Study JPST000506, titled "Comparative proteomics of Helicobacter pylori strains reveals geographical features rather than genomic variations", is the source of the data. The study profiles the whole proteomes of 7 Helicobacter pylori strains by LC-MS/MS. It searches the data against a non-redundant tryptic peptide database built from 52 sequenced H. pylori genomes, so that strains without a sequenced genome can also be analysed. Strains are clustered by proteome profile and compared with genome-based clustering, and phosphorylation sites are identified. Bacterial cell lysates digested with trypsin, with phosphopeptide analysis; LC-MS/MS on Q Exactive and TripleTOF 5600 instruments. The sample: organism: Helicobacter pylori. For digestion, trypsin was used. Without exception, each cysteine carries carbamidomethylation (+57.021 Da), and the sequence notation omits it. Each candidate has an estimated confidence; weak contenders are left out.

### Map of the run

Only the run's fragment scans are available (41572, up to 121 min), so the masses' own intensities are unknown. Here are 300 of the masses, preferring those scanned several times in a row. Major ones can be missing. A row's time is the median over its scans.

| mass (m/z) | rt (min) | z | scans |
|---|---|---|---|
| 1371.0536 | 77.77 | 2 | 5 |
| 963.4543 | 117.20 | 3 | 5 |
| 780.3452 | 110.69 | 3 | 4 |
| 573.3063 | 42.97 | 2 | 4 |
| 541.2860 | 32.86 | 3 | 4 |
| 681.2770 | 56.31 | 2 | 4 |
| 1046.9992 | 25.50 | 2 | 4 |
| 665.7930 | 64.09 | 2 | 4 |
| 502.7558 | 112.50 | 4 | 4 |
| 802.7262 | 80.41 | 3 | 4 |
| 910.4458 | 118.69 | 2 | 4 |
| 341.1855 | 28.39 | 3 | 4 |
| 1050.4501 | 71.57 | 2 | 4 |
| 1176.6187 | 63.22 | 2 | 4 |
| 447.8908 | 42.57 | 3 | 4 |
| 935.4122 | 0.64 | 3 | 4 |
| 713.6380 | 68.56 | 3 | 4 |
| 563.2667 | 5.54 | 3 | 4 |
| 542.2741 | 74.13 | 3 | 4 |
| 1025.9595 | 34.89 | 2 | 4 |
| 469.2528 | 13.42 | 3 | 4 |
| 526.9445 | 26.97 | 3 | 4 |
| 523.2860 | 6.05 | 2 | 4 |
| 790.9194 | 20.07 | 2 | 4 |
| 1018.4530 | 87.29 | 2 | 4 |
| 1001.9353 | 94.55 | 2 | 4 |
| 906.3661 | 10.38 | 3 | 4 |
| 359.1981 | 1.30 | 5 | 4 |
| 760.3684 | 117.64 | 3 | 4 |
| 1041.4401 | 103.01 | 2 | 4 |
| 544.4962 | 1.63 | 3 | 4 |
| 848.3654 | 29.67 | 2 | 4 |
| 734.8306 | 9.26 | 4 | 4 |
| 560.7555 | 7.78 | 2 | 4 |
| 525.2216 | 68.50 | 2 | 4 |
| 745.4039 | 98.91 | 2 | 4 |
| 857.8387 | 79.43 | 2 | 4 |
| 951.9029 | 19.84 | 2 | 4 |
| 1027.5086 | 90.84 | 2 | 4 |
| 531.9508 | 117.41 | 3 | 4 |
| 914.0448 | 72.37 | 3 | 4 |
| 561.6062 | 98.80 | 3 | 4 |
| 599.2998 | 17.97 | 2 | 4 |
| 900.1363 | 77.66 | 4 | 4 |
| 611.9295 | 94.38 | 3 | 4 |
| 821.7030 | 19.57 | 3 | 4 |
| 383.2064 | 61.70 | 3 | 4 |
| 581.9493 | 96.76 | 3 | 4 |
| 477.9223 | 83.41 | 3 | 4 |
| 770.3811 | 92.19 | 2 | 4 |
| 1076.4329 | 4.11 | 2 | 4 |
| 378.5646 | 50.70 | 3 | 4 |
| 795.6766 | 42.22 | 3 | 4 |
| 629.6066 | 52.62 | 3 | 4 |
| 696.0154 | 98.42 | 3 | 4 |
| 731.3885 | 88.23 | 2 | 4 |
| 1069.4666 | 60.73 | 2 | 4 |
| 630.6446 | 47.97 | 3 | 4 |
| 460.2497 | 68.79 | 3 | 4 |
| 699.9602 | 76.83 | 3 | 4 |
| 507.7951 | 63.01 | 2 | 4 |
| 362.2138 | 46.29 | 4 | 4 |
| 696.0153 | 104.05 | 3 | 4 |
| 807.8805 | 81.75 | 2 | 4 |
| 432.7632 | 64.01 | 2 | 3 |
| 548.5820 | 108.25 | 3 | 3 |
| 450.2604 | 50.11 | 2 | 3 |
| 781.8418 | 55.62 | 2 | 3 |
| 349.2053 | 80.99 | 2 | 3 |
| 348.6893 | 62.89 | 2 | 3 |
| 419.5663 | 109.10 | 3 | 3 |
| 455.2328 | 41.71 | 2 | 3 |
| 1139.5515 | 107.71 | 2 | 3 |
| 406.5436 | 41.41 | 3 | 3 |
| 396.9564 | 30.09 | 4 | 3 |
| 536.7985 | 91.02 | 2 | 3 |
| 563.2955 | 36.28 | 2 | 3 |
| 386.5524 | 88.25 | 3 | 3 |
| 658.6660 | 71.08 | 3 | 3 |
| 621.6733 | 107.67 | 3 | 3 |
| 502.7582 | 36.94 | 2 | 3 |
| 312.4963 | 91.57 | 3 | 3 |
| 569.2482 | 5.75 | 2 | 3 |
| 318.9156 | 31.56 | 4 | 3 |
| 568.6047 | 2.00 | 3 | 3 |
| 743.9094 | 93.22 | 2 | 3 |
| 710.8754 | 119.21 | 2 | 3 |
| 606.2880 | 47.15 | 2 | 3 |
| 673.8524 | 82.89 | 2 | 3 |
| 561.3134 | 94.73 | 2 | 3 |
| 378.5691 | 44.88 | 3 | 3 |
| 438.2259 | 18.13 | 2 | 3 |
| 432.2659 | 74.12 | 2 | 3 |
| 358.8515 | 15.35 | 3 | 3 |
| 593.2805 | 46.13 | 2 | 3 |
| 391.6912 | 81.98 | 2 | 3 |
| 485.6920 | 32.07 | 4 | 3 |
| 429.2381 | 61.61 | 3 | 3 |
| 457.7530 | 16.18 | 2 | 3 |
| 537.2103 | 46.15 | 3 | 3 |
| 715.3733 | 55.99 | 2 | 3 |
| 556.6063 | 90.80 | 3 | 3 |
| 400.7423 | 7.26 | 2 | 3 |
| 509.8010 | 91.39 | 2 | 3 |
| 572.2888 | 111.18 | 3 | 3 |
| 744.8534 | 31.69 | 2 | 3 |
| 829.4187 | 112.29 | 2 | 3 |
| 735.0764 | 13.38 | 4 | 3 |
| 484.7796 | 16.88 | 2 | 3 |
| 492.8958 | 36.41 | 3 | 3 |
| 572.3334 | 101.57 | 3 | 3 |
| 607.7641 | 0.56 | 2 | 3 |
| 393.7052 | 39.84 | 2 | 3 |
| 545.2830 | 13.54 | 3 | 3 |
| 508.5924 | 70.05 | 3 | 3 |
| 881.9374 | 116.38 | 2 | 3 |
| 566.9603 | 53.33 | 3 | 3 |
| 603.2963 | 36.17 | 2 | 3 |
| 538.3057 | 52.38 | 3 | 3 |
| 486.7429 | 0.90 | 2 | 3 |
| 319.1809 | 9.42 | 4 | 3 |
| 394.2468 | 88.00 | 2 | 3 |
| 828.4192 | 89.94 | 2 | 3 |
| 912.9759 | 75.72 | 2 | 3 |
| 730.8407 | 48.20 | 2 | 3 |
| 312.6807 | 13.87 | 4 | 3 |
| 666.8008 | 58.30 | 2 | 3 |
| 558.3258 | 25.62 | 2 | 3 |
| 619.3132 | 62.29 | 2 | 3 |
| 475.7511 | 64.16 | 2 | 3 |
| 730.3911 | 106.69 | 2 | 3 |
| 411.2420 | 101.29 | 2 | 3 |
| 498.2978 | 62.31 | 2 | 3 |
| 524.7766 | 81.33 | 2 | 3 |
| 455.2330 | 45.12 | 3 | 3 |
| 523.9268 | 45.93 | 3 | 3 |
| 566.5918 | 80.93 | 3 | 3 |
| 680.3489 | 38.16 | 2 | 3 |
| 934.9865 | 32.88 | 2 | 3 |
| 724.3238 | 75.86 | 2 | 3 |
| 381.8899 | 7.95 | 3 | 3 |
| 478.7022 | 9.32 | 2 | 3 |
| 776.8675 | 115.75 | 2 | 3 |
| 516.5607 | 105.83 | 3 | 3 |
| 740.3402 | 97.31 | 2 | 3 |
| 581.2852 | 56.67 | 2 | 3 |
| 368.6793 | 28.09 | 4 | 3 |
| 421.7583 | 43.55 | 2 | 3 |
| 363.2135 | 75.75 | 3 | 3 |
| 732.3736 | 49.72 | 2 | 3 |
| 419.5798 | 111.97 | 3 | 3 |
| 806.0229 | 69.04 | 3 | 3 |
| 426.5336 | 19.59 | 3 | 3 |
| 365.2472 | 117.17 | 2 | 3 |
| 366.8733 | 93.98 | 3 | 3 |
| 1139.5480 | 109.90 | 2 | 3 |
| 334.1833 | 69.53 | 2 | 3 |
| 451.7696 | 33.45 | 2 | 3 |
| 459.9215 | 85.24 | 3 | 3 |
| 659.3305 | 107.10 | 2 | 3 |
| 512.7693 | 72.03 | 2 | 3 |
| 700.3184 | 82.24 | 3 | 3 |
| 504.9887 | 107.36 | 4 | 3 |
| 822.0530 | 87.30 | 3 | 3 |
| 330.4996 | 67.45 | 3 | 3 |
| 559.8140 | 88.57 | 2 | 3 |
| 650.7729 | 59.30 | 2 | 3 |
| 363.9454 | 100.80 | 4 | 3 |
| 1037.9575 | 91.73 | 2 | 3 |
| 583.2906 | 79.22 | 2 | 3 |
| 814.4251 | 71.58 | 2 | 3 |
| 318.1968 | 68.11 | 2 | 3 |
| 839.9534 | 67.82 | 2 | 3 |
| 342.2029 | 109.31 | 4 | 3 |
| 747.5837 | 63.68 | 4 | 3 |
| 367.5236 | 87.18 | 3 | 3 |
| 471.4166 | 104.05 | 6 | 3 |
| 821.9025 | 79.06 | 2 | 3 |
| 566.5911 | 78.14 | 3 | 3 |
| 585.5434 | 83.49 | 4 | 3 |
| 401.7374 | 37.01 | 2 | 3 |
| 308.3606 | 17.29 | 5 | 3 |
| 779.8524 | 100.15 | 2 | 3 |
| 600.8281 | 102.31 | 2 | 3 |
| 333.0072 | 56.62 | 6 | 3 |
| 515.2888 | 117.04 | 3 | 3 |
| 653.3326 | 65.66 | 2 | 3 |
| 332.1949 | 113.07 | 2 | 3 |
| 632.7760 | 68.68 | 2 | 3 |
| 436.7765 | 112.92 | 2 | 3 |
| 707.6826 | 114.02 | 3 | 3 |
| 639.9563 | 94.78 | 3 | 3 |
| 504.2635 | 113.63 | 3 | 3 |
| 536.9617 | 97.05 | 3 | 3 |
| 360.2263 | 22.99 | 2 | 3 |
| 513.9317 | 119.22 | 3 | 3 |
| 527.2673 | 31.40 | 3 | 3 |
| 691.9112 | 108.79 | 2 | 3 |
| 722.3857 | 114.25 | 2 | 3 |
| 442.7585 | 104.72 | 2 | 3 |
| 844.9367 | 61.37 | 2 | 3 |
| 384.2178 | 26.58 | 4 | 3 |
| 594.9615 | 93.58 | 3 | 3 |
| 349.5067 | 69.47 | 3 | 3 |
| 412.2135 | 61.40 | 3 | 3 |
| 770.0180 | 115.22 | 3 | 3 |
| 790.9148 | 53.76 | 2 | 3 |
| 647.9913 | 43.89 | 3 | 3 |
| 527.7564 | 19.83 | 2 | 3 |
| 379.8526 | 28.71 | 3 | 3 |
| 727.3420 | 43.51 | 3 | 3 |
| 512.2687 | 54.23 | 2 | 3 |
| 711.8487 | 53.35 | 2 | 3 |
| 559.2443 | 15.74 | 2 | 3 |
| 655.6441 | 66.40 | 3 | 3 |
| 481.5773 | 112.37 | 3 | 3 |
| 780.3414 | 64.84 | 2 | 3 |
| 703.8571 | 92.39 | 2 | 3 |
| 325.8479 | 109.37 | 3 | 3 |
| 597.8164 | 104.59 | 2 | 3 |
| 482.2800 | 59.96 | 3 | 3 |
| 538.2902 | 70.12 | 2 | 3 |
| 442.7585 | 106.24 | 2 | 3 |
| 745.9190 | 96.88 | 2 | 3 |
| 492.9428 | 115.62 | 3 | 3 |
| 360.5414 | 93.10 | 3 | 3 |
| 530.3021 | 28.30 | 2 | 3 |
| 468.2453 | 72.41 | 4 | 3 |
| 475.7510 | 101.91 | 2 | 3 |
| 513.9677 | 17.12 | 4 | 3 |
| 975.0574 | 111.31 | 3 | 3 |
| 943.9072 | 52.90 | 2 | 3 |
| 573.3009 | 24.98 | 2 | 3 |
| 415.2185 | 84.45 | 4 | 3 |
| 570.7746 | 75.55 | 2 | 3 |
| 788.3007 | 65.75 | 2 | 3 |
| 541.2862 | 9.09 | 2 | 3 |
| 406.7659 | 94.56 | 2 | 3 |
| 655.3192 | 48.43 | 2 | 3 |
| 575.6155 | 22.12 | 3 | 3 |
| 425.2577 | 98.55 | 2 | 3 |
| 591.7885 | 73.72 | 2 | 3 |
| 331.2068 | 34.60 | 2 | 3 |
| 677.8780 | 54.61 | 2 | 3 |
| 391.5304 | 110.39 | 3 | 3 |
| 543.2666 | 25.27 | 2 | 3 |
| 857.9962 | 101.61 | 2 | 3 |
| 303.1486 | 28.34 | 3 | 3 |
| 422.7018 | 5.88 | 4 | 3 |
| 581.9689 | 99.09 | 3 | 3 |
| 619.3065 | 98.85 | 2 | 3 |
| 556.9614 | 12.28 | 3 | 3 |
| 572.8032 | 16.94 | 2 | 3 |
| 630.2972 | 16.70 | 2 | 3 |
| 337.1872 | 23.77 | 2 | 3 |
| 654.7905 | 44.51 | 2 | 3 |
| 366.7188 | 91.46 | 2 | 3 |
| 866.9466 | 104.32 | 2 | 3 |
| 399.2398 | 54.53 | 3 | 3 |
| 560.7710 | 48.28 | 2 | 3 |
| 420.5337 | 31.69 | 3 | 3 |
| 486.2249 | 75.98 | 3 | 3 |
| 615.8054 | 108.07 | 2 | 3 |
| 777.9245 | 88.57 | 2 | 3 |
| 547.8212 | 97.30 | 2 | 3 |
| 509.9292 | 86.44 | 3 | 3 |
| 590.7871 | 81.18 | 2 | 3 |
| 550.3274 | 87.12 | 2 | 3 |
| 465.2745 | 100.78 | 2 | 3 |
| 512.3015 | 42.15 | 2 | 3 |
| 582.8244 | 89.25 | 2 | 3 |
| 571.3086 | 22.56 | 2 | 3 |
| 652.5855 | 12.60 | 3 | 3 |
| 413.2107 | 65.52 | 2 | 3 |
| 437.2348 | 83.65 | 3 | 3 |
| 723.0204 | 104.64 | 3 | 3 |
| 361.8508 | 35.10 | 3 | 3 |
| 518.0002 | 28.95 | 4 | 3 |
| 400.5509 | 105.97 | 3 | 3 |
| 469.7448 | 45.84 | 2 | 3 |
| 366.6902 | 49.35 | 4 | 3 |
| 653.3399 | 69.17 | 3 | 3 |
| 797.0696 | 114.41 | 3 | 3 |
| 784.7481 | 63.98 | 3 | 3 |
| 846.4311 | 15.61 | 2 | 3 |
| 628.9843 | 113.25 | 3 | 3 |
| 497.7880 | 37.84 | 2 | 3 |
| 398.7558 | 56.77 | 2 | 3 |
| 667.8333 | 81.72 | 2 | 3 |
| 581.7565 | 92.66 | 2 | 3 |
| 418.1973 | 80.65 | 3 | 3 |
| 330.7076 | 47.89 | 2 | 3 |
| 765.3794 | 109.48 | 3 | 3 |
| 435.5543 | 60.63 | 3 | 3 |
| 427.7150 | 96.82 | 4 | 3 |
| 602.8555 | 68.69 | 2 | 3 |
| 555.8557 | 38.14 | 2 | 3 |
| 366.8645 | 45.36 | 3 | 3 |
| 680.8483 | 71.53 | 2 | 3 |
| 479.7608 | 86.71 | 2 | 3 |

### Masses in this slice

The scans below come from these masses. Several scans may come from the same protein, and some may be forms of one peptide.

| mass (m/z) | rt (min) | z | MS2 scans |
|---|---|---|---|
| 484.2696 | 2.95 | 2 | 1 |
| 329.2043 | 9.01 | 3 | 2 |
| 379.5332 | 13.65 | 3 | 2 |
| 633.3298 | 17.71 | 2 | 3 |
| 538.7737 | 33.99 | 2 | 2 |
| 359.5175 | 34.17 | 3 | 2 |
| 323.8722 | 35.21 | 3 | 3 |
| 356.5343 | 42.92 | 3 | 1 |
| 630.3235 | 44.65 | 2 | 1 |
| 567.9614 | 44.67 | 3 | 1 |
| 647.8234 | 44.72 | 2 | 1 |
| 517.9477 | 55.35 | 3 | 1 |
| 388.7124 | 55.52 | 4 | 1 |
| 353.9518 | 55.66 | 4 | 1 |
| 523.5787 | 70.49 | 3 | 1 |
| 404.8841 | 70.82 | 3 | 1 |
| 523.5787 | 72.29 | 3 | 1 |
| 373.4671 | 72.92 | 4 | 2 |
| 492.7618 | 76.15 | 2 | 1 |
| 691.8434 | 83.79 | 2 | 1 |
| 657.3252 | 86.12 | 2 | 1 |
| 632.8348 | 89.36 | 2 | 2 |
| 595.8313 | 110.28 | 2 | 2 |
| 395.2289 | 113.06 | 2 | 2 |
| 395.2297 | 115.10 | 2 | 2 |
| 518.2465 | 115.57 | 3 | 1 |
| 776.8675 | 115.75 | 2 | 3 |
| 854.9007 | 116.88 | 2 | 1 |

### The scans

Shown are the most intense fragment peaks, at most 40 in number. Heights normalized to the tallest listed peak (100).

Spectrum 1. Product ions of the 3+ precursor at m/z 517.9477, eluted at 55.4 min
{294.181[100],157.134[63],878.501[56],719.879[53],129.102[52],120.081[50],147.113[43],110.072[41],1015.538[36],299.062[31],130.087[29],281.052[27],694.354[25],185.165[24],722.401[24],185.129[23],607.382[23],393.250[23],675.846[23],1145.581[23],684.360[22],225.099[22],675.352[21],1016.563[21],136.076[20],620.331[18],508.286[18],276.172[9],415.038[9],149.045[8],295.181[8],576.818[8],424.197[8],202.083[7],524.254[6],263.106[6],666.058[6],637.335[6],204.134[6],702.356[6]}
Peaks accounted for: 147.11 y1+, 294.18 y2+, 393.25 y3+, 607.38 y5+, 722.40 y6+, 878.50 y8+, 508.29 y9++, 576.82 y10++, 620.33 y11++, 684.36 y12++, 719.88 y13++, 185.13 b2+, 129.10 y1-H2O+, 130.09 y1-NH3+, 276.17 y2-H2O+, 675.35 y12-H2O++, 675.85 y12-NH3++, 295.18 b3-H2O+, 694.35 b13-H2O++, 157.13 a2+, 225.10 int(SH), 424.20 int(AQSH), 110.07 Imm-H, 120.08 Imm-F
Call: IAQSHHGVDTLVFK (high)

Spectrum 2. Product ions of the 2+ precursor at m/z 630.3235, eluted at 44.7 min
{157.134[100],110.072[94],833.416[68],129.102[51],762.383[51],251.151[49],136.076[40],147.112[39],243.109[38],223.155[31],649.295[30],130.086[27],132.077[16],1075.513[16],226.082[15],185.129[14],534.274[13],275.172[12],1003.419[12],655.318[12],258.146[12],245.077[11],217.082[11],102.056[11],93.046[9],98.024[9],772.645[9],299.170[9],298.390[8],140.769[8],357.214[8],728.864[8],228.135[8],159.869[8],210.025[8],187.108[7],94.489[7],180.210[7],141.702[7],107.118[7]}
Peaks accounted for: 147.11 y1+, 275.17 y2+, 534.27 y4+, 649.30 y5+, 762.38 y6+, 833.42 y7+, 1075.51 y9+, 185.13 b2+, 299.17 b3+, 129.10 y1-H2O+, 130.09 y1-NH3+, 258.15 y2-NH3+, 357.21 y3-NH3+, 157.13 a2+, 228.14 int(IN), 243.11 int(NQ)
Call: AINQALDCVQK (high)

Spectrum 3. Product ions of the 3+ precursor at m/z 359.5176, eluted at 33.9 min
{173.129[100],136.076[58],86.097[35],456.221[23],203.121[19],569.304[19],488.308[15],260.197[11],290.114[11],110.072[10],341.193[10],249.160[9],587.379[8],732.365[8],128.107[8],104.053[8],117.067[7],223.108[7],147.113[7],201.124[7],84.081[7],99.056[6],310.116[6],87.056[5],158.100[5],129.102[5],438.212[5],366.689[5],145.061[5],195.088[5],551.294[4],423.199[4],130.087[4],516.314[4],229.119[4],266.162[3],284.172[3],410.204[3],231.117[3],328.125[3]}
Peaks accounted for: 147.11 y1+, 284.17 y2+, 341.19 y3+, 456.22 y4+, 569.30 y5+, 732.37 y6+, 366.69 y6++, 410.20 y7++, 201.12 b2+, 129.10 y1-H2O+, 130.09 y1-NH3+, 266.16 y2-H2O+, 438.21 y4-H2O+, 551.29 y5-H2O+, 173.13 a2+, 117.07 int(GS-CO), 145.06 int(GS), 195.09 int(GH), 229.12 int(ID), 310.12 int(DGH), 423.20 int(IDGH), 84.08 Imm-K-NH3, 86.10 Imm-L/I, 110.07 Imm-H, 136.08 Imm-Y
Call: SIGSYIDGHK (high)

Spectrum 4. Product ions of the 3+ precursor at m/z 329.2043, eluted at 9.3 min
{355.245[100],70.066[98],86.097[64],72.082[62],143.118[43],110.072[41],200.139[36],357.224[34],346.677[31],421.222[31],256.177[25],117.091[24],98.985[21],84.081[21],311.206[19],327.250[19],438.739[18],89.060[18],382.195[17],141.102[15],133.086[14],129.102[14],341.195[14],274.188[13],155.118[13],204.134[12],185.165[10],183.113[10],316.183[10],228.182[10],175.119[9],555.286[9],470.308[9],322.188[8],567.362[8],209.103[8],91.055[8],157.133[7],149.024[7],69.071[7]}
Peaks accounted for: 175.12 y1+, 274.19 y2+, 421.22 y3+, 316.18 y5++, 256.18 b2+, 355.25 b3+, 357.22 y3-CH4SO+, 470.31 y4-CH4SO+, 567.36 y5-CH4SO+, 228.18 a2+, 327.25 a3+, 70.07 Imm-P, 72.08 Imm-V, 86.10 Imm-L/I
Call: RVVPIM[+15.9949]VR (high)

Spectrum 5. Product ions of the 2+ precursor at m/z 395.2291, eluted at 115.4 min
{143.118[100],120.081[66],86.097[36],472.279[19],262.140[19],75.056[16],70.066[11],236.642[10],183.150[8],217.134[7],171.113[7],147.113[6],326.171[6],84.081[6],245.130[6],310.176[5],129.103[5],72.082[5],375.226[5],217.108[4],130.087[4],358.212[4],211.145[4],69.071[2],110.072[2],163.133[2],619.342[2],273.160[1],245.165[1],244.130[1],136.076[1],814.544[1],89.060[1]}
Peaks accounted for: 147.11 y1+, 262.14 y2+, 375.23 y3+, 472.28 y4+, 236.64 y4++, 619.34 y5+, 310.18 y5++, 171.11 b2+, 129.10 y1-H2O+, 130.09 y1-NH3+, 244.13 y2-H2O+, 143.12 a2+, 183.15 int(PI-CO), 211.15 int(PI), 217.13 int(FP-CO), 245.13 int(FP), 326.17 int(PID), 358.21 int(IFP), 70.07 Imm-P, 84.08 Imm-K-NH3, 86.10 Imm-L/I, 120.08 Imm-F
Call: GIFPIDK (high)

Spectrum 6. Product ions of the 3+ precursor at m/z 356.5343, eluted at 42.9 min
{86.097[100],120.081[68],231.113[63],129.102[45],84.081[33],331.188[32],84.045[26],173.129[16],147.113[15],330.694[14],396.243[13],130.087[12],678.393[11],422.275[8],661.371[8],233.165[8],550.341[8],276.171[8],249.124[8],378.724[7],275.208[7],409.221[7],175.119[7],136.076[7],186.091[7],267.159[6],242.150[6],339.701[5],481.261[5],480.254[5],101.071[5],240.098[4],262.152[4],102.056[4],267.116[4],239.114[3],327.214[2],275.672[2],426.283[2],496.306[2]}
Peaks accounted for: 147.11 y1+, 275.21 y2+, 422.28 y3+, 550.34 y4+, 275.67 y4++, 678.39 y5+, 339.70 y5++, 396.24 y6++, 129.10 y1-H2O+, 130.09 y1-NH3+, 267.16 y4-NH3++, 661.37 y5-NH3+, 331.19 y5-NH3++, 102.06 a1+, 249.12 a2+, 242.15 int(IQ), 276.17 int(FK), 84.05 Imm-E-H2O, 84.08 Imm-K-NH3, 86.10 Imm-L/I, 101.07 Imm-Q, 120.08 Imm-F
Call: EFIQQFKK (high)
Probable co-eluting peptide: RLGVSAAFSR, 3+, precursor 355.21. Ions: 175.12 y1+, 262.15 y2+, 327.21 b3+, 409.22 y3+, 426.28 b4+, 480.25 y4+

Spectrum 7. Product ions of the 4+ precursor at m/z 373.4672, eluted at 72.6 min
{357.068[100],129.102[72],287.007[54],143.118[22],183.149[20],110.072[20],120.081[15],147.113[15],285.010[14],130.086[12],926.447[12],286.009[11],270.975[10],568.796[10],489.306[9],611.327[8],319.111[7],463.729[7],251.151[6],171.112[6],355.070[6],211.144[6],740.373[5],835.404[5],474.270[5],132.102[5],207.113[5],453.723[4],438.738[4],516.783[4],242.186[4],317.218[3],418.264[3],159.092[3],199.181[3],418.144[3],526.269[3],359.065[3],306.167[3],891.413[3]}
Peaks accounted for: 147.11 y1+, 474.27 y5+, 611.33 y6+, 306.17 y6++, 740.37 y7+, 926.45 y8+, 463.73 y8++, 568.80 y10++, 129.10 y1-H2O+, 130.09 y1-NH3+, 199.18 a2+, 526.27 int(PIWE), 110.07 Imm-H, 159.09 Imm-W
Call: LLKPIWEHGGNVK (high)

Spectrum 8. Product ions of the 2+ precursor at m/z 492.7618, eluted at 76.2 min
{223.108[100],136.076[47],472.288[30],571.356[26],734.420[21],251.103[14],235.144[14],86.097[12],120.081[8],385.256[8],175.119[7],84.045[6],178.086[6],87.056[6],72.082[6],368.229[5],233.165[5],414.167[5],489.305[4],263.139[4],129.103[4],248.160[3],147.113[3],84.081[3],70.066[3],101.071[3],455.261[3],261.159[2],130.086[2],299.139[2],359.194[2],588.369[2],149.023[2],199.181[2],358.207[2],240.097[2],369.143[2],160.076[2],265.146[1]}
Peaks accounted for: 175.12 y1+, 385.26 y3+, 472.29 y4+, 571.36 y5+, 734.42 y6+, 251.10 b2+, 414.17 b3+, 368.23 y3-NH3+, 455.26 y4-NH3+, 223.11 a2+, 235.14 int(YV-CO), 263.14 int(YV), 70.07 Imm-P, 72.08 Imm-V, 86.10 Imm-L/I, 136.08 Imm-Y
Call: SYYVSPLR (high)

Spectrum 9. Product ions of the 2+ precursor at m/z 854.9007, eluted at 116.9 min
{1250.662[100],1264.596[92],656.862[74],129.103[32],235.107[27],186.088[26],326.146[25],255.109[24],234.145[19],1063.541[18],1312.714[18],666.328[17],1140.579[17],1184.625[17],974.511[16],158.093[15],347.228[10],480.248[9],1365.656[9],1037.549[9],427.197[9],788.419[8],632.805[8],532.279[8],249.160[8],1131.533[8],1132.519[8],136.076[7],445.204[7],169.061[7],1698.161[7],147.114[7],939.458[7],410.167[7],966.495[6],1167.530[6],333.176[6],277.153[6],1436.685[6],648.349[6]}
Peaks accounted for: 147.11 y1+, 333.18 y3+, 480.25 y4+, 666.33 y5+, 939.46 y8+, 1167.53 y10+, 1264.60 y11+, 632.81 y11++, 1365.66 y12+, 1436.69 y13+, 186.09 b2+, 445.20 b5+, 129.10 y1-H2O+, 169.06 b2-NH3+, 255.11 b3-H2O+, 326.15 b4-H2O+, 427.20 b5-H2O+, 158.09 a2+
Call: NASATPNNSSVWFGEK (high)

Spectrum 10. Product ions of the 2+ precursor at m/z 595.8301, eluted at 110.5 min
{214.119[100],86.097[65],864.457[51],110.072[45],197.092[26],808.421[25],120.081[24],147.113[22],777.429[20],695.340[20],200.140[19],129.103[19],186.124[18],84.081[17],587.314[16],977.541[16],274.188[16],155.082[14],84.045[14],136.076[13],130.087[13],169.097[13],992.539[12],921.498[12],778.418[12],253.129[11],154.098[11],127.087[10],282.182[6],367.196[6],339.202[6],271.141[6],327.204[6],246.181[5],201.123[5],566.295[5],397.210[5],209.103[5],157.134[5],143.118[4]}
Peaks accounted for: 147.11 y1+, 246.18 y2+, 777.43 y7+, 864.46 y8+, 977.54 y9+, 214.12 b2+, 327.20 b3+, 129.10 y1-H2O+, 130.09 y1-NH3+, 197.09 b2-NH3+, 397.21 b4-NH3+, 186.12 a2+, 587.31 parent-NH3++, 201.12 int(IS), 84.08 Imm-K-NH3, 86.10 Imm-L/I, 120.08 Imm-F
Call: VNISGNFNVVK (high)
Probable co-eluting peptide: QAALIEYEVR, 2+, precursor 596.32. Ions: 271.14 b3+, 274.19 y2+, 566.30 y4+, 695.34 y5+, 808.42 y6+, 992.54 y8+

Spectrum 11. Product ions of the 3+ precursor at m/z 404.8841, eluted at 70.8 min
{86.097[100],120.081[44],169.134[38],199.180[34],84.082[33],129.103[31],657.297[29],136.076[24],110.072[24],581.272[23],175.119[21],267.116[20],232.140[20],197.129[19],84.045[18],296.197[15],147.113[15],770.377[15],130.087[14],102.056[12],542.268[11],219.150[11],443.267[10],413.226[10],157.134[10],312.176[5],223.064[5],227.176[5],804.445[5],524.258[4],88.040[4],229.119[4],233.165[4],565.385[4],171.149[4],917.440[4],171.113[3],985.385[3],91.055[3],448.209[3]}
Peaks accounted for: 175.12 y1+, 312.18 y2+, 413.23 y3+, 542.27 y4+, 657.30 y5+, 770.38 y6+, 917.44 y7+, 197.13 b2+, 296.20 b3+, 443.27 b4+, 524.26 y4-H2O+, 169.13 a2+, 229.12 int(ID), 84.05 Imm-E-H2O, 86.10 Imm-L/I, 88.04 Imm-D, 102.06 Imm-E, 110.07 Imm-H, 120.08 Imm-F
Call: PVVFIDETHR (high)

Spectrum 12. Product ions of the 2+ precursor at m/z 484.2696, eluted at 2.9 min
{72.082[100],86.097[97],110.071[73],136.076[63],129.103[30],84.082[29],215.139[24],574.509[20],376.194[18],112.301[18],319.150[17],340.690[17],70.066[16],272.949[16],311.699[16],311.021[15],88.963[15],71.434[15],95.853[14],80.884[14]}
Peaks accounted for: nothing assigned
Call: none found

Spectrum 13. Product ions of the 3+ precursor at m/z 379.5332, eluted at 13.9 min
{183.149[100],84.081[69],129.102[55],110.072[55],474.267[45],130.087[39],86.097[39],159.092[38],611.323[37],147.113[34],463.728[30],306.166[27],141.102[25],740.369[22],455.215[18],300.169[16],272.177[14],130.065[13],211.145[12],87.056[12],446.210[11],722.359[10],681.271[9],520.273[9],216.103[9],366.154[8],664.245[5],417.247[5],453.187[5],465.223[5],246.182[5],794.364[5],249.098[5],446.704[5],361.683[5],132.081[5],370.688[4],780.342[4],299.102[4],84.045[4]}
Compared with scan 7, this peptide measures about 354.26 Da lighter. Recurring here: scan 7's y1+, y5+, y6+, y6++, y7+ and y8++.
Peaks accounted for: 147.11 y1+, 246.18 y2+, 417.25 y4+, 474.27 y5+, 611.32 y6+, 306.17 y6++, 740.37 y7+, 370.69 y7++, 463.73 y8++, 520.27 y9++, 211.15 b2+, 446.21 b8++, 129.10 y1-H2O+, 130.09 y1-NH3+, 722.36 y7-H2O+, 361.68 y7-H2O++, 455.22 y8-NH3++, 183.15 a2+, 272.18 int(IW-CO), 300.17 int(IW), 366.15 int(HGGN), 453.19 int(WEH), 84.05 Imm-E-H2O, 84.08 Imm-K-NH3, 86.10 Imm-L/I, 87.06 Imm-N, 110.07 Imm-H, 159.09 Imm-W
Call: PIWEHGGNVK (high)

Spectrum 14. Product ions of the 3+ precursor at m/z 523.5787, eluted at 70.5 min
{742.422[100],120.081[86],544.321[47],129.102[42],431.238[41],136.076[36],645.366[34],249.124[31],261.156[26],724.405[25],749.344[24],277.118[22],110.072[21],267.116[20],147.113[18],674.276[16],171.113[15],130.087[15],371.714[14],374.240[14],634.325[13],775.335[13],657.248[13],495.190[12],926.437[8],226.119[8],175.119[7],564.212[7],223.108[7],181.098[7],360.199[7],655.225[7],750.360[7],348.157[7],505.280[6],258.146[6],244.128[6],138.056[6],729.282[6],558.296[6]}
Peaks accounted for: 175.12 y1+, 360.20 y3+, 431.24 y4+, 544.32 y5+, 645.37 y6+, 742.42 y7+, 371.71 y7++, 277.12 b2+, 348.16 b3+, 495.19 b4+, 655.23 b5+, 724.41 y7-H2O+, 249.12 a2+, 120.08 Imm-F
Call: FEAM[+15.9949]CATPTLANAR (high)
Probable co-eluting peptide: SNKDDNFDEMINK, 3+, precursor 523.90. Ions: 147.11 y1+, 261.16 y2+, 374.24 y3+, 505.28 y4+, 634.33 y5+, 674.28 b6+

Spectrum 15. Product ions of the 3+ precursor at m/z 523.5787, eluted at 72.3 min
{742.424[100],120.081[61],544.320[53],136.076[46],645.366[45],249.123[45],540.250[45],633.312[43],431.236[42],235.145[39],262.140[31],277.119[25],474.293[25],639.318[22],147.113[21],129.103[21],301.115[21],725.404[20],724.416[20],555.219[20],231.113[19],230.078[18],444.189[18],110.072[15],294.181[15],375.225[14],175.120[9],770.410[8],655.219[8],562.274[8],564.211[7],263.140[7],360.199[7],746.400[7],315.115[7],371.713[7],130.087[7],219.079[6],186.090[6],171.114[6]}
The same precursor as scan 14, but 2 min later. Recurring here: scan 14's b5+, y1+, y3+, y4+, y5+, y6+, y7+ and y7++.
Peaks accounted for: 175.12 y1+, 360.20 y3+, 431.24 y4+, 544.32 y5+, 645.37 y6+, 742.42 y7+, 371.71 y7++, 277.12 b2+, 655.22 b5+, 724.42 y7-H2O+, 725.40 y7-NH3+, 249.12 a2+, 219.08 int(AM[+15.9949]), 120.08 Imm-F
Call: FEAM[+15.9949]CATPTLANAR (high)
Probable co-eluting peptide: DNALANLCR, 2+, precursor 523.76. Ions: 230.08 b2+, 301.12 b3+, 562.27 y4+, 633.31 y5+, 746.40 y6+

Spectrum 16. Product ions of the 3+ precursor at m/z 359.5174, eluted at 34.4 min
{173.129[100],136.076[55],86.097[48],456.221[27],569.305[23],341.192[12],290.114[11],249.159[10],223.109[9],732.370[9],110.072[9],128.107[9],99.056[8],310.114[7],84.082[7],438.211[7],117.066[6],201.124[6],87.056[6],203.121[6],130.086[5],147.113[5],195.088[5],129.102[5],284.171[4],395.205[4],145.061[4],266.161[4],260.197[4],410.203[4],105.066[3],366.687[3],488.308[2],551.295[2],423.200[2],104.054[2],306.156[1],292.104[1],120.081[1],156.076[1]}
Same precursor as scan 3. Recurring here: that scan's y1+, y2+, y3+, y4+, y5+, y6+, y6++ and y7++.
Peaks accounted for: 147.11 y1+, 284.17 y2+, 341.19 y3+, 456.22 y4+, 569.31 y5+, 732.37 y6+, 366.69 y6++, 410.20 y7++, 201.12 b2+, 129.10 y1-H2O+, 130.09 y1-NH3+, 266.16 y2-H2O+, 438.21 y4-H2O+, 551.30 y5-H2O+, 173.13 a2+, 117.07 int(GS-CO), 145.06 int(GS), 195.09 int(GH), 310.11 int(DGH), 423.20 int(IDGH), 84.08 Imm-K-NH3, 86.10 Imm-L/I, 110.07 Imm-H, 136.08 Imm-Y
Call: SIGSYIDGHK (high)

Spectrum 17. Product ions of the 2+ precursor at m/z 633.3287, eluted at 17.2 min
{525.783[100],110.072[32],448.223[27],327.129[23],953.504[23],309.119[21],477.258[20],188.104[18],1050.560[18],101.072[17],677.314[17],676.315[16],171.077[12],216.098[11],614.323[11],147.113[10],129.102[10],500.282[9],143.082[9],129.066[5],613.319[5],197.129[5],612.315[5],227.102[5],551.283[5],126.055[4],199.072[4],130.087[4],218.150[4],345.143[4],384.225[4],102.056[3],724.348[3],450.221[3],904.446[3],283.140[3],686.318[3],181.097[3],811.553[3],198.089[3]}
Peaks accounted for: 147.11 y1+, 218.15 y2+, 500.28 y5+, 614.32 y6+, 953.50 y9+, 477.26 y9++, 1050.56 y10+, 525.78 y10++, 216.10 b2+, 129.10 y1-H2O+, 130.09 y1-NH3+, 198.09 b2-H2O+, 199.07 b2-NH3+, 188.10 a2+, 227.10 int(PE), 283.14 int(NPA), 551.28 int(PPELN), 102.06 Imm-E
Call: NTPPELNPANAK (high)

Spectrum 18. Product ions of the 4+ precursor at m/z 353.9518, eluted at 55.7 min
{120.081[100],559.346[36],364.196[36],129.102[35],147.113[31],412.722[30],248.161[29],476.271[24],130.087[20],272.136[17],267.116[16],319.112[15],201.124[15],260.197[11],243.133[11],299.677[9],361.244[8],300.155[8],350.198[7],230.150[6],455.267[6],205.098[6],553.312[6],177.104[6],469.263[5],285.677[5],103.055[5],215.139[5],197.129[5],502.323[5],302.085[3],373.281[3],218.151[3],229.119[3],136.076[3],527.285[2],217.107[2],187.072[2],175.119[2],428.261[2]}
Peaks accounted for: 147.11 y1+, 248.16 y2+, 361.24 y3+, 476.27 y4+, 272.14 b2+, 243.13 b4++, 299.68 b5++, 364.20 b6++, 412.72 b7++, 469.26 b8++, 129.10 y1-H2O+, 130.09 y1-NH3+, 230.15 y2-H2O+, 197.13 int(IT-H2O), 201.12 int(LD-CO), 215.14 int(IT), 229.12 int(LD)
Call: RN[+0.9840]GRIEPLDITK (high)

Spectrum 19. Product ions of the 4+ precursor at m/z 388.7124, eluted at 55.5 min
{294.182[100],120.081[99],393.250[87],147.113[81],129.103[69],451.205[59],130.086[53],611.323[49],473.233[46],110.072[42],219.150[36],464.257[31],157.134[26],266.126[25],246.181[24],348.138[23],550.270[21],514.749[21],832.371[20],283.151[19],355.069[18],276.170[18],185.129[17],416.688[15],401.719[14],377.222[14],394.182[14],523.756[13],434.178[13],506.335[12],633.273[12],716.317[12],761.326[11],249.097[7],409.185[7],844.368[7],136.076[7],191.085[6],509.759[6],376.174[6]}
Same neutral mass as scan 1, at another charge and at about the same time. Shared peaks include scan 1's b2+, y1+, y2+ and y3+.
Peaks accounted for: 147.11 y1+, 294.18 y2+, 393.25 y3+, 506.34 y4+, 185.13 b2+, 473.23 b9++, 523.76 b10++, 129.10 y1-H2O+, 130.09 y1-NH3+, 276.17 y2-H2O+, 611.32 y11-H2O++, 514.75 b10-H2O++, 157.13 a2+, 409.19 int(HGVD), 110.07 Imm-H, 120.08 Imm-F
Call: IAQSHHGVDTLVFK (fairly high)
Probable co-eluting peptide: HQQGVFSMVK, 3+, precursor 387.53. Ions: 246.18 y2+, 266.13 b2+, 377.22 y3+, 394.18 b3+, 451.21 b4+, 464.26 y4+, 550.27 b5+

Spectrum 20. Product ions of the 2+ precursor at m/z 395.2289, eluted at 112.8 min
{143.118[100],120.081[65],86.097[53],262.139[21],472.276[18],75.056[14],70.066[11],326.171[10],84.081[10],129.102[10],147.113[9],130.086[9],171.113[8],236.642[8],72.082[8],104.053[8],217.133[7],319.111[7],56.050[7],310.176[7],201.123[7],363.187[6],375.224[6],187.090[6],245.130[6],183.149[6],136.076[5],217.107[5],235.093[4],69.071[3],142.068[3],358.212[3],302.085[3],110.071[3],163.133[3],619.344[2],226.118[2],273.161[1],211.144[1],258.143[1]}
Same precursor as scan 5, but 3 min earlier. Recurring here: scan 5's b2+, y1+, y2+, y3+, y4+, y4++, y5+ and y5++.
Peaks accounted for: 147.11 y1+, 262.14 y2+, 375.22 y3+, 472.28 y4+, 236.64 y4++, 619.34 y5+, 310.18 y5++, 171.11 b2+, 129.10 y1-H2O+, 130.09 y1-NH3+, 143.12 a2+, 183.15 int(PI-CO), 211.14 int(PI), 217.13 int(FP-CO), 245.13 int(FP), 326.17 int(PID), 358.21 int(IFP), 70.07 Imm-P, 84.08 Imm-K-NH3, 86.10 Imm-L/I, 120.08 Imm-F
Call: GIFPIDK (high)

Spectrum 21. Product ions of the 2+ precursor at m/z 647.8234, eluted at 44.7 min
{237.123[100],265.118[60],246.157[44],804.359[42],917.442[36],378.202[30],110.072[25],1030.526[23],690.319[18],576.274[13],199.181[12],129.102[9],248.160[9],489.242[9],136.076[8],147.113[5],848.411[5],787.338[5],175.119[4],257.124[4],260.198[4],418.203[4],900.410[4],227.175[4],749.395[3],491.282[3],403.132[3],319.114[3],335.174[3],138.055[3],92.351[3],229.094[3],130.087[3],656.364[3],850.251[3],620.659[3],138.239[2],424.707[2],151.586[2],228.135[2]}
Peaks accounted for: 175.12 y1+, 246.16 y2+, 418.20 y4+, 489.24 y5+, 576.27 y6+, 690.32 y7+, 804.36 y8+, 917.44 y9+, 1030.53 y10+, 265.12 b2+, 378.20 b3+, 491.28 b4+, 787.34 y8-NH3+, 900.41 y9-NH3+, 237.12 a2+, 199.18 int(LL-CO), 227.18 int(LL), 228.14 int(LN), 229.09 int(NN), 136.08 Imm-Y
Call: TYLLNNSAGDAR (high)

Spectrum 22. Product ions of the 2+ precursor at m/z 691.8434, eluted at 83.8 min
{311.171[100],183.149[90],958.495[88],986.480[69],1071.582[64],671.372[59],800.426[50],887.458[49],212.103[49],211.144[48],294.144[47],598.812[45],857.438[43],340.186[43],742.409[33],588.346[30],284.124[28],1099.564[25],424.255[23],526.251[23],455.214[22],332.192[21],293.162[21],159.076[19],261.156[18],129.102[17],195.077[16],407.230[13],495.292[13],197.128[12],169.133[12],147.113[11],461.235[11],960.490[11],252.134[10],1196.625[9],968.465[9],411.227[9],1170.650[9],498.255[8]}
Peaks accounted for: 147.11 y1+, 261.16 y2+, 332.19 y3+, 461.24 y4+, 671.37 y6+, 742.41 y7+, 857.44 y8+, 986.48 y9+, 1099.56 y10+, 1196.63 y11+, 598.81 y11++, 284.12 b3+, 526.25 b5+, 129.10 y1-H2O+, 968.47 y9-H2O+, 159.08 a2+, 498.26 a5+, 340.19 int(PLE), 411.23 int(APLE), 455.21 int(PLED)
Call: DAPLEDAPLEANK (high)
Probable co-eluting peptide: NPVIASPDVGGVTR, 2+, precursor 691.38. Ions: 212.10 b2+, 311.17 b3+, 424.26 b4+, 495.29 b5+, 588.35 y6+, 800.43 y8+, 887.46 y9+, 958.50 y10+, 1071.58 y11+, 1170.65 y12+

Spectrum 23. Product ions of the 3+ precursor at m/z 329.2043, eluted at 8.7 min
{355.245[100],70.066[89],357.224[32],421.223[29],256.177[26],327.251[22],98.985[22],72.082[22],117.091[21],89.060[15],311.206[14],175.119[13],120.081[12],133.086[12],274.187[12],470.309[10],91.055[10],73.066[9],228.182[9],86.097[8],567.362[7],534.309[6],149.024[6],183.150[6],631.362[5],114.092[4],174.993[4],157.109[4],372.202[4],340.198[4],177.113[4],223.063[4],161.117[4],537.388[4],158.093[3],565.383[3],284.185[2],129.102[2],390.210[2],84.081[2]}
The same precursor as scan 4. Shared peaks include scan 4's b2+, b3+, y1+, y2+ and y3+.
Peaks accounted for: 175.12 y1+, 274.19 y2+, 421.22 y3+, 534.31 y4+, 631.36 y5+, 256.18 b2+, 355.25 b3+, 565.38 b5+, 157.11 y1-H2O+, 158.09 y1-NH3+, 357.22 y3-CH4SO+, 470.31 y4-CH4SO+, 567.36 y5-CH4SO+, 120.08 b2-NH3++, 228.18 a2+, 327.25 a3+, 537.39 a5+, 70.07 Imm-P, 72.08 Imm-V, 86.10 Imm-L/I
Call: RVVPIM[+15.9949]VR (high)

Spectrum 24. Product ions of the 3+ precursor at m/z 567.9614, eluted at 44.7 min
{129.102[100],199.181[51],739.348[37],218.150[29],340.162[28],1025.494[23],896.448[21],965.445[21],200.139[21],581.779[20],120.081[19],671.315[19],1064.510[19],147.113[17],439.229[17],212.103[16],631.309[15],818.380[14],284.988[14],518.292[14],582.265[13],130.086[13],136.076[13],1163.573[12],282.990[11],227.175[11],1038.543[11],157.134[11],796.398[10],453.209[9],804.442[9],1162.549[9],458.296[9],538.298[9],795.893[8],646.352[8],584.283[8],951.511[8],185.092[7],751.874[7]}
Peaks accounted for: 147.11 y1+, 218.15 y2+, 584.28 y5+, 671.32 y6+, 818.38 y7+, 965.45 y8+, 1064.51 y9+, 1163.57 y10+, 751.87 y13++, 200.14 b2+, 129.10 y1-H2O+, 130.09 y1-NH3+, 340.16 int(PNQ), 439.23 int(PNQV), 538.30 int(PNQVV), 120.08 Imm-F
Call: AKPNQVVFFSHNDAK (high)
Probable co-eluting peptide: ILTDVHESYQASAAAK, 3+, precursor 568.62. Ions: 227.18 b2+, 518.29 y6+, 646.35 y7+, 896.45 y9+, 1025.49 y10+, 1162.55 y11+

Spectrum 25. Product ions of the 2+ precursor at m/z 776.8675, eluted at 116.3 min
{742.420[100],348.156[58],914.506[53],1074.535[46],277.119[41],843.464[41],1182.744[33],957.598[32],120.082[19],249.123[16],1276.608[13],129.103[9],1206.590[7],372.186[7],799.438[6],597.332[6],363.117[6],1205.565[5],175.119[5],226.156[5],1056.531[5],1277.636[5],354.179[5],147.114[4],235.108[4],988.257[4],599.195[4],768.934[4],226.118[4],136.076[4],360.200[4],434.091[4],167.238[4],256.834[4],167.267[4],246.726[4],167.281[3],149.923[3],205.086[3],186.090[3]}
Against scan 14, the neutral mass is about 15.99 Da lighter. Recurring here: that scan's b2+, b3+, y1+, y3+ and y7+.
Peaks accounted for: 175.12 y1+, 360.20 y3+, 742.42 y7+, 843.46 y8+, 914.51 y9+, 1074.54 y10+, 1205.57 y11+, 1276.61 y12+, 277.12 b2+, 348.16 b3+, 1056.53 y10-H2O+, 249.12 a2+, 363.12 int(AMC), 120.08 Imm-F
Call: FEAMCATPTLANAR (high)

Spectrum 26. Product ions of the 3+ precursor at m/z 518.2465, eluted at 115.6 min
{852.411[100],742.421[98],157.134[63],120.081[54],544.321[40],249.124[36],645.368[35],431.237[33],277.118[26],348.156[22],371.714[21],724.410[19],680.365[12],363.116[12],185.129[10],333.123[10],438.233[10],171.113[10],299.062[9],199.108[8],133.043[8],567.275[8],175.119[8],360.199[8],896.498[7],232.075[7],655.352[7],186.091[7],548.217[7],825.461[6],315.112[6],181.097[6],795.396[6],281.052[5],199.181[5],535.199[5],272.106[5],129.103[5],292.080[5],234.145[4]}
Same neutral mass as scan 25, at another charge. Recurring here: scan 25's b2+, b3+, y1+, y3+ and y7+.
Peaks accounted for: 175.12 y1+, 360.20 y3+, 431.24 y4+, 544.32 y5+, 645.37 y6+, 742.42 y7+, 371.71 y7++, 277.12 b2+, 348.16 b3+, 724.41 y7-H2O+, 825.46 y8-H2O+, 896.50 y9-H2O+, 249.12 a2+, 171.11 int(TP-CO), 181.10 int(TP-H2O), 199.11 int(TP), 232.08 int(CA), 292.08 int(MC), 315.11 int(CAT-H2O), 333.12 int(CAT), 363.12 int(AMC), 120.08 Imm-F, 133.04 Imm-C(cam)
Call: FEAMCATPTLANAR (high)
Probable co-eluting peptide: AIGDLEGFSK, 2+, precursor 518.77. Ions: 185.13 b2+, 234.15 y2+, 438.23 y4+, 567.28 y5+, 680.37 y6+, 852.41 y8+

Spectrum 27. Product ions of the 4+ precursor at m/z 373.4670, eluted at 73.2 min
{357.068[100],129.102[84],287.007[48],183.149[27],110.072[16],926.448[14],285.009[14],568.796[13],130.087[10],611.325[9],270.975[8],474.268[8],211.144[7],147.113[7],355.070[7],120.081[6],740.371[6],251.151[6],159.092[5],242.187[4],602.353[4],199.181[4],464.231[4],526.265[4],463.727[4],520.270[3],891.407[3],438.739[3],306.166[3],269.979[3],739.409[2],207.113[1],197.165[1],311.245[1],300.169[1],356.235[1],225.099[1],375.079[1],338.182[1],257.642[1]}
The same precursor as scan 7. Shared peaks include scan 7's y1+, y5+, y6+, y6++, y7+, y8+, y8++ and y10++.
Peaks accounted for: 147.11 y1+, 474.27 y5+, 611.33 y6+, 306.17 y6++, 740.37 y7+, 926.45 y8+, 463.73 y8++, 520.27 y9++, 568.80 y10++, 129.10 y1-H2O+, 130.09 y1-NH3+, 199.18 a2+, 526.27 int(PIWE), 110.07 Imm-H, 159.09 Imm-W, 464.23 y8++ isotope
Call: LLKPIWEHGGNVK (high)

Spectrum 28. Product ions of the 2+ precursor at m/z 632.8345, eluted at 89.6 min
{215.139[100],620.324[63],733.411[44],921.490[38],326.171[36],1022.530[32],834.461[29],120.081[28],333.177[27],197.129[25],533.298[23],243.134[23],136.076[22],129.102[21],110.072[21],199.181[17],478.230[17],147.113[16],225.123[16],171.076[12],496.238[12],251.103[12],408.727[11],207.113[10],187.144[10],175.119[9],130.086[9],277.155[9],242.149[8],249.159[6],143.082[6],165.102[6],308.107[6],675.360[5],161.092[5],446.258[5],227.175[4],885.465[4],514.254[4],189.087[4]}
Peaks accounted for: 147.11 y1+, 333.18 y3+, 446.26 y4+, 533.30 y5+, 620.32 y6+, 733.41 y7+, 834.46 y8+, 921.49 y9+, 1022.53 y10+, 243.13 b2+, 129.10 y1-H2O+, 130.09 y1-NH3+, 408.73 y8-H2O++, 225.12 b2-H2O+, 326.17 b3-H2O+, 514.25 b5-H2O+, 215.14 a2+, 161.09 int(TS-CO), 171.08 int(TS-H2O), 189.09 int(TS)
Call: ELTSTISSIGEK (high)

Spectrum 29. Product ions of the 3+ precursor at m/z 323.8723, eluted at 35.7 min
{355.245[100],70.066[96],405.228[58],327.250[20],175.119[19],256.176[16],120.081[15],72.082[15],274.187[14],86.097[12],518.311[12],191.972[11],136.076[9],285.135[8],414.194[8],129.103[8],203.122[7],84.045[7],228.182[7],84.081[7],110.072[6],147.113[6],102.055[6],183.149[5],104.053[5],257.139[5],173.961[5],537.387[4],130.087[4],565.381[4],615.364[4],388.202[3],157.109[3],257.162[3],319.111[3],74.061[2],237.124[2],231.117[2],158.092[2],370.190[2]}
Against scan 4, this peptide measures about 16.00 Da lighter. Recurring here: that scan's b2+, b3+, y1+ and y2+. Moved by the same mass: scan 4's y3+ to 405.23.
Peaks accounted for: 175.12 y1+, 274.19 y2+, 405.23 y3+, 518.31 y4+, 615.36 y5+, 256.18 b2+, 355.25 b3+, 565.38 b5+, 157.11 y1-H2O+, 158.09 y1-NH3+, 257.16 y2-NH3+, 388.20 y3-NH3+, 120.08 b2-NH3++, 228.18 a2+, 327.25 a3+, 537.39 a5+, 203.12 int(MV-CO), 231.12 int(MV), 70.07 Imm-P, 72.08 Imm-V, 86.10 Imm-L/I, 104.05 Imm-M
Call: RVVPIMVR (high)

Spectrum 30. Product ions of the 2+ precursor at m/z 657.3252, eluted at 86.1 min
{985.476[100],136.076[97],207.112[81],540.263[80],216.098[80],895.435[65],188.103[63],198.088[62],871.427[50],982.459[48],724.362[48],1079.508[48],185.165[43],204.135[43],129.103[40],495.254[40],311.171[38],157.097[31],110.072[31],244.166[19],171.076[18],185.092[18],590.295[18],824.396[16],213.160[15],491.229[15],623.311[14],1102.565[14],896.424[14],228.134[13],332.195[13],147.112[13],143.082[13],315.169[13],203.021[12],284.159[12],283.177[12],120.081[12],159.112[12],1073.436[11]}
Peaks accounted for: 147.11 y1+, 204.14 y2+, 332.20 y3+, 495.25 y4+, 623.31 y5+, 724.36 y6+, 871.43 y7+, 985.48 y8+, 216.10 b2+, 590.30 b5+, 982.46 b8+, 129.10 y1-H2O+, 315.17 y3-NH3+, 198.09 b2-H2O+, 311.17 b3-H2O+, 188.10 a2+, 228.13 int(IN), 120.08 Imm-F, 136.08 Imm-Y
Call: NTINFTQYQGK (high)

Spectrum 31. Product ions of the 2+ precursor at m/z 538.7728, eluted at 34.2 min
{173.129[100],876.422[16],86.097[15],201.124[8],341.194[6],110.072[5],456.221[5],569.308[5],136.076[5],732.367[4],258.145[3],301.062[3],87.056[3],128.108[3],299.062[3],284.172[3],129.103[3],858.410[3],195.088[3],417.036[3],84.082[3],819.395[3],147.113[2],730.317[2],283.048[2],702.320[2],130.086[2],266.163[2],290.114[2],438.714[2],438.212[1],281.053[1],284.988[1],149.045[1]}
Same neutral mass as scan 3, at another charge and at about the same time. Shared peaks include scan 3's b2+, y1+, y2+, y3+, y4+, y5+ and y6+.
Peaks accounted for: 147.11 y1+, 284.17 y2+, 341.19 y3+, 456.22 y4+, 569.31 y5+, 732.37 y6+, 819.40 y7+, 876.42 y8+, 438.71 y8++, 201.12 b2+, 258.15 b3+, 129.10 y1-H2O+, 130.09 y1-NH3+, 266.16 y2-H2O+, 438.21 y4-H2O+, 858.41 y8-H2O+, 173.13 a2+, 195.09 int(GH), 84.08 Imm-K-NH3, 86.10 Imm-L/I, 110.07 Imm-H, 136.08 Imm-Y
Call: SIGSYIDGHK (high)

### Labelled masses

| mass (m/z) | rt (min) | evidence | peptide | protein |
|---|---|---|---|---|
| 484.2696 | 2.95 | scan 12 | unlabelled | - |
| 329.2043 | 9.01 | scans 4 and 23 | RVVPIM[+15.9949]VR | nrdA |
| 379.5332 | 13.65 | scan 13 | PIWEHGGNVK | ABC transporter permease (A0ABD7CB58) |
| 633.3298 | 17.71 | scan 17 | NTPPELNPANAK | Beta-lactamase (A0AAE7P6S6) |
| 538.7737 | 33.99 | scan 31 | SIGSYIDGHK | nrdA |
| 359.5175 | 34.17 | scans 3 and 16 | SIGSYIDGHK | nrdA |
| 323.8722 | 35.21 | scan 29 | RVVPIMVR | nrdA |
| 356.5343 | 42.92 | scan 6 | EFIQQFKK | ABC transporter permease (A0ABD7CB58) |
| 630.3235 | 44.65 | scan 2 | AINQALDCVQK | Replication-associated recombination protein A (A0A2T6V0U6) |
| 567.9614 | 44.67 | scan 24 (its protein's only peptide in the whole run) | AKPNQVVFFSHNDAK | Pyridoxal phosphate-dependent aminotransferase family protein (A0ABD7CBT9) (rests on one peptide) |
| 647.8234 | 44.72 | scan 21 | TYLLNNSAGDAR | Replication-associated recombination protein A (A0A2T6V0U6) |
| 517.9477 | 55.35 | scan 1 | IAQSHHGVDTLVFK | flhF |
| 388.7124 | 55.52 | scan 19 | IAQSHHGVDTLVFK | flhF |
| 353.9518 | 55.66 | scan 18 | RN[+0.9840]GRIEPLDITK | nrdA |
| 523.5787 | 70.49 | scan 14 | FEAM[+15.9949]CATPTLANAR | nrdA |
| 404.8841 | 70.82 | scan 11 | PVVFIDETHR | Replication-associated recombination protein A (A0A2T6V0U6) |
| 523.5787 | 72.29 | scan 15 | FEAM[+15.9949]CATPTLANAR | nrdA |
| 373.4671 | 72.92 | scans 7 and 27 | LLKPIWEHGGNVK | ABC transporter permease (A0ABD7CB58) |
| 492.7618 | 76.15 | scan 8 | SYYVSPLR | Toxin (A0A7K1P1H8) |
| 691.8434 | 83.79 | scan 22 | DAPLEDAPLEANK | flhF |
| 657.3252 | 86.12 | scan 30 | NTINFTQYQGK | a variant or close relative of Toxin (A0A7K1P1H8) |
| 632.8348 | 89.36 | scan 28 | ELTSTISSIGEK | a variant or close relative of Toxin (A0A7K1P1H8) |
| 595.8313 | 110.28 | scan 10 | VNISGNFNVVK | Toxin (A0A7K1P1H8) |
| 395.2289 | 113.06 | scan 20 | GIFPIDK | nrdA |
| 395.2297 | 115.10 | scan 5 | GIFPIDK | nrdA |
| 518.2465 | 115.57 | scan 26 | FEAMCATPTLANAR | nrdA |
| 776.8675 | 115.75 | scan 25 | FEAMCATPTLANAR | nrdA |
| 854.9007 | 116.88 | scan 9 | NASATPNNSSVWFGEK | a variant or close relative of Toxin (A0A7K1P1H8) |

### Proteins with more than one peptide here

- Scans 1, 19 and 22: 2 peptides of Flagellar biosynthesis protein FlhF (flhF, O25679). These scans cover residues 18-31 and 116-128 of its 459 residues.
- Scans 2, 11 and 21: 3 peptides of Replication-associated recombination protein A (C2R72_08780, A0A2T6V0U6). These scans cover residues 415-424, 498-509 and 645-655 of its 714 residues.
- Scans 3, 4, 5, 14, 15, 16, 18, 20, 23, 25, 26, 29 and 31: 5 peptides of Ribonucleoside-diphosphate reductase subunit alpha (nrdA, P55982). These scans cover residues 7-18, 194-207, 254-263, 515-522 and 611-617 of its 788 residues.
- Scans 6, 7, 13 and 27: 3 peptides of ABC transporter permease (HGK51_01540, A0ABD7CB58). These scans cover residues 6-13 and 51-63 of its 285 residues.
- Scans 8, 9, 10, 28 and 30: 5 peptides of Toxin (F7218_05675, A0A7K1P1H8) or of its close relatives.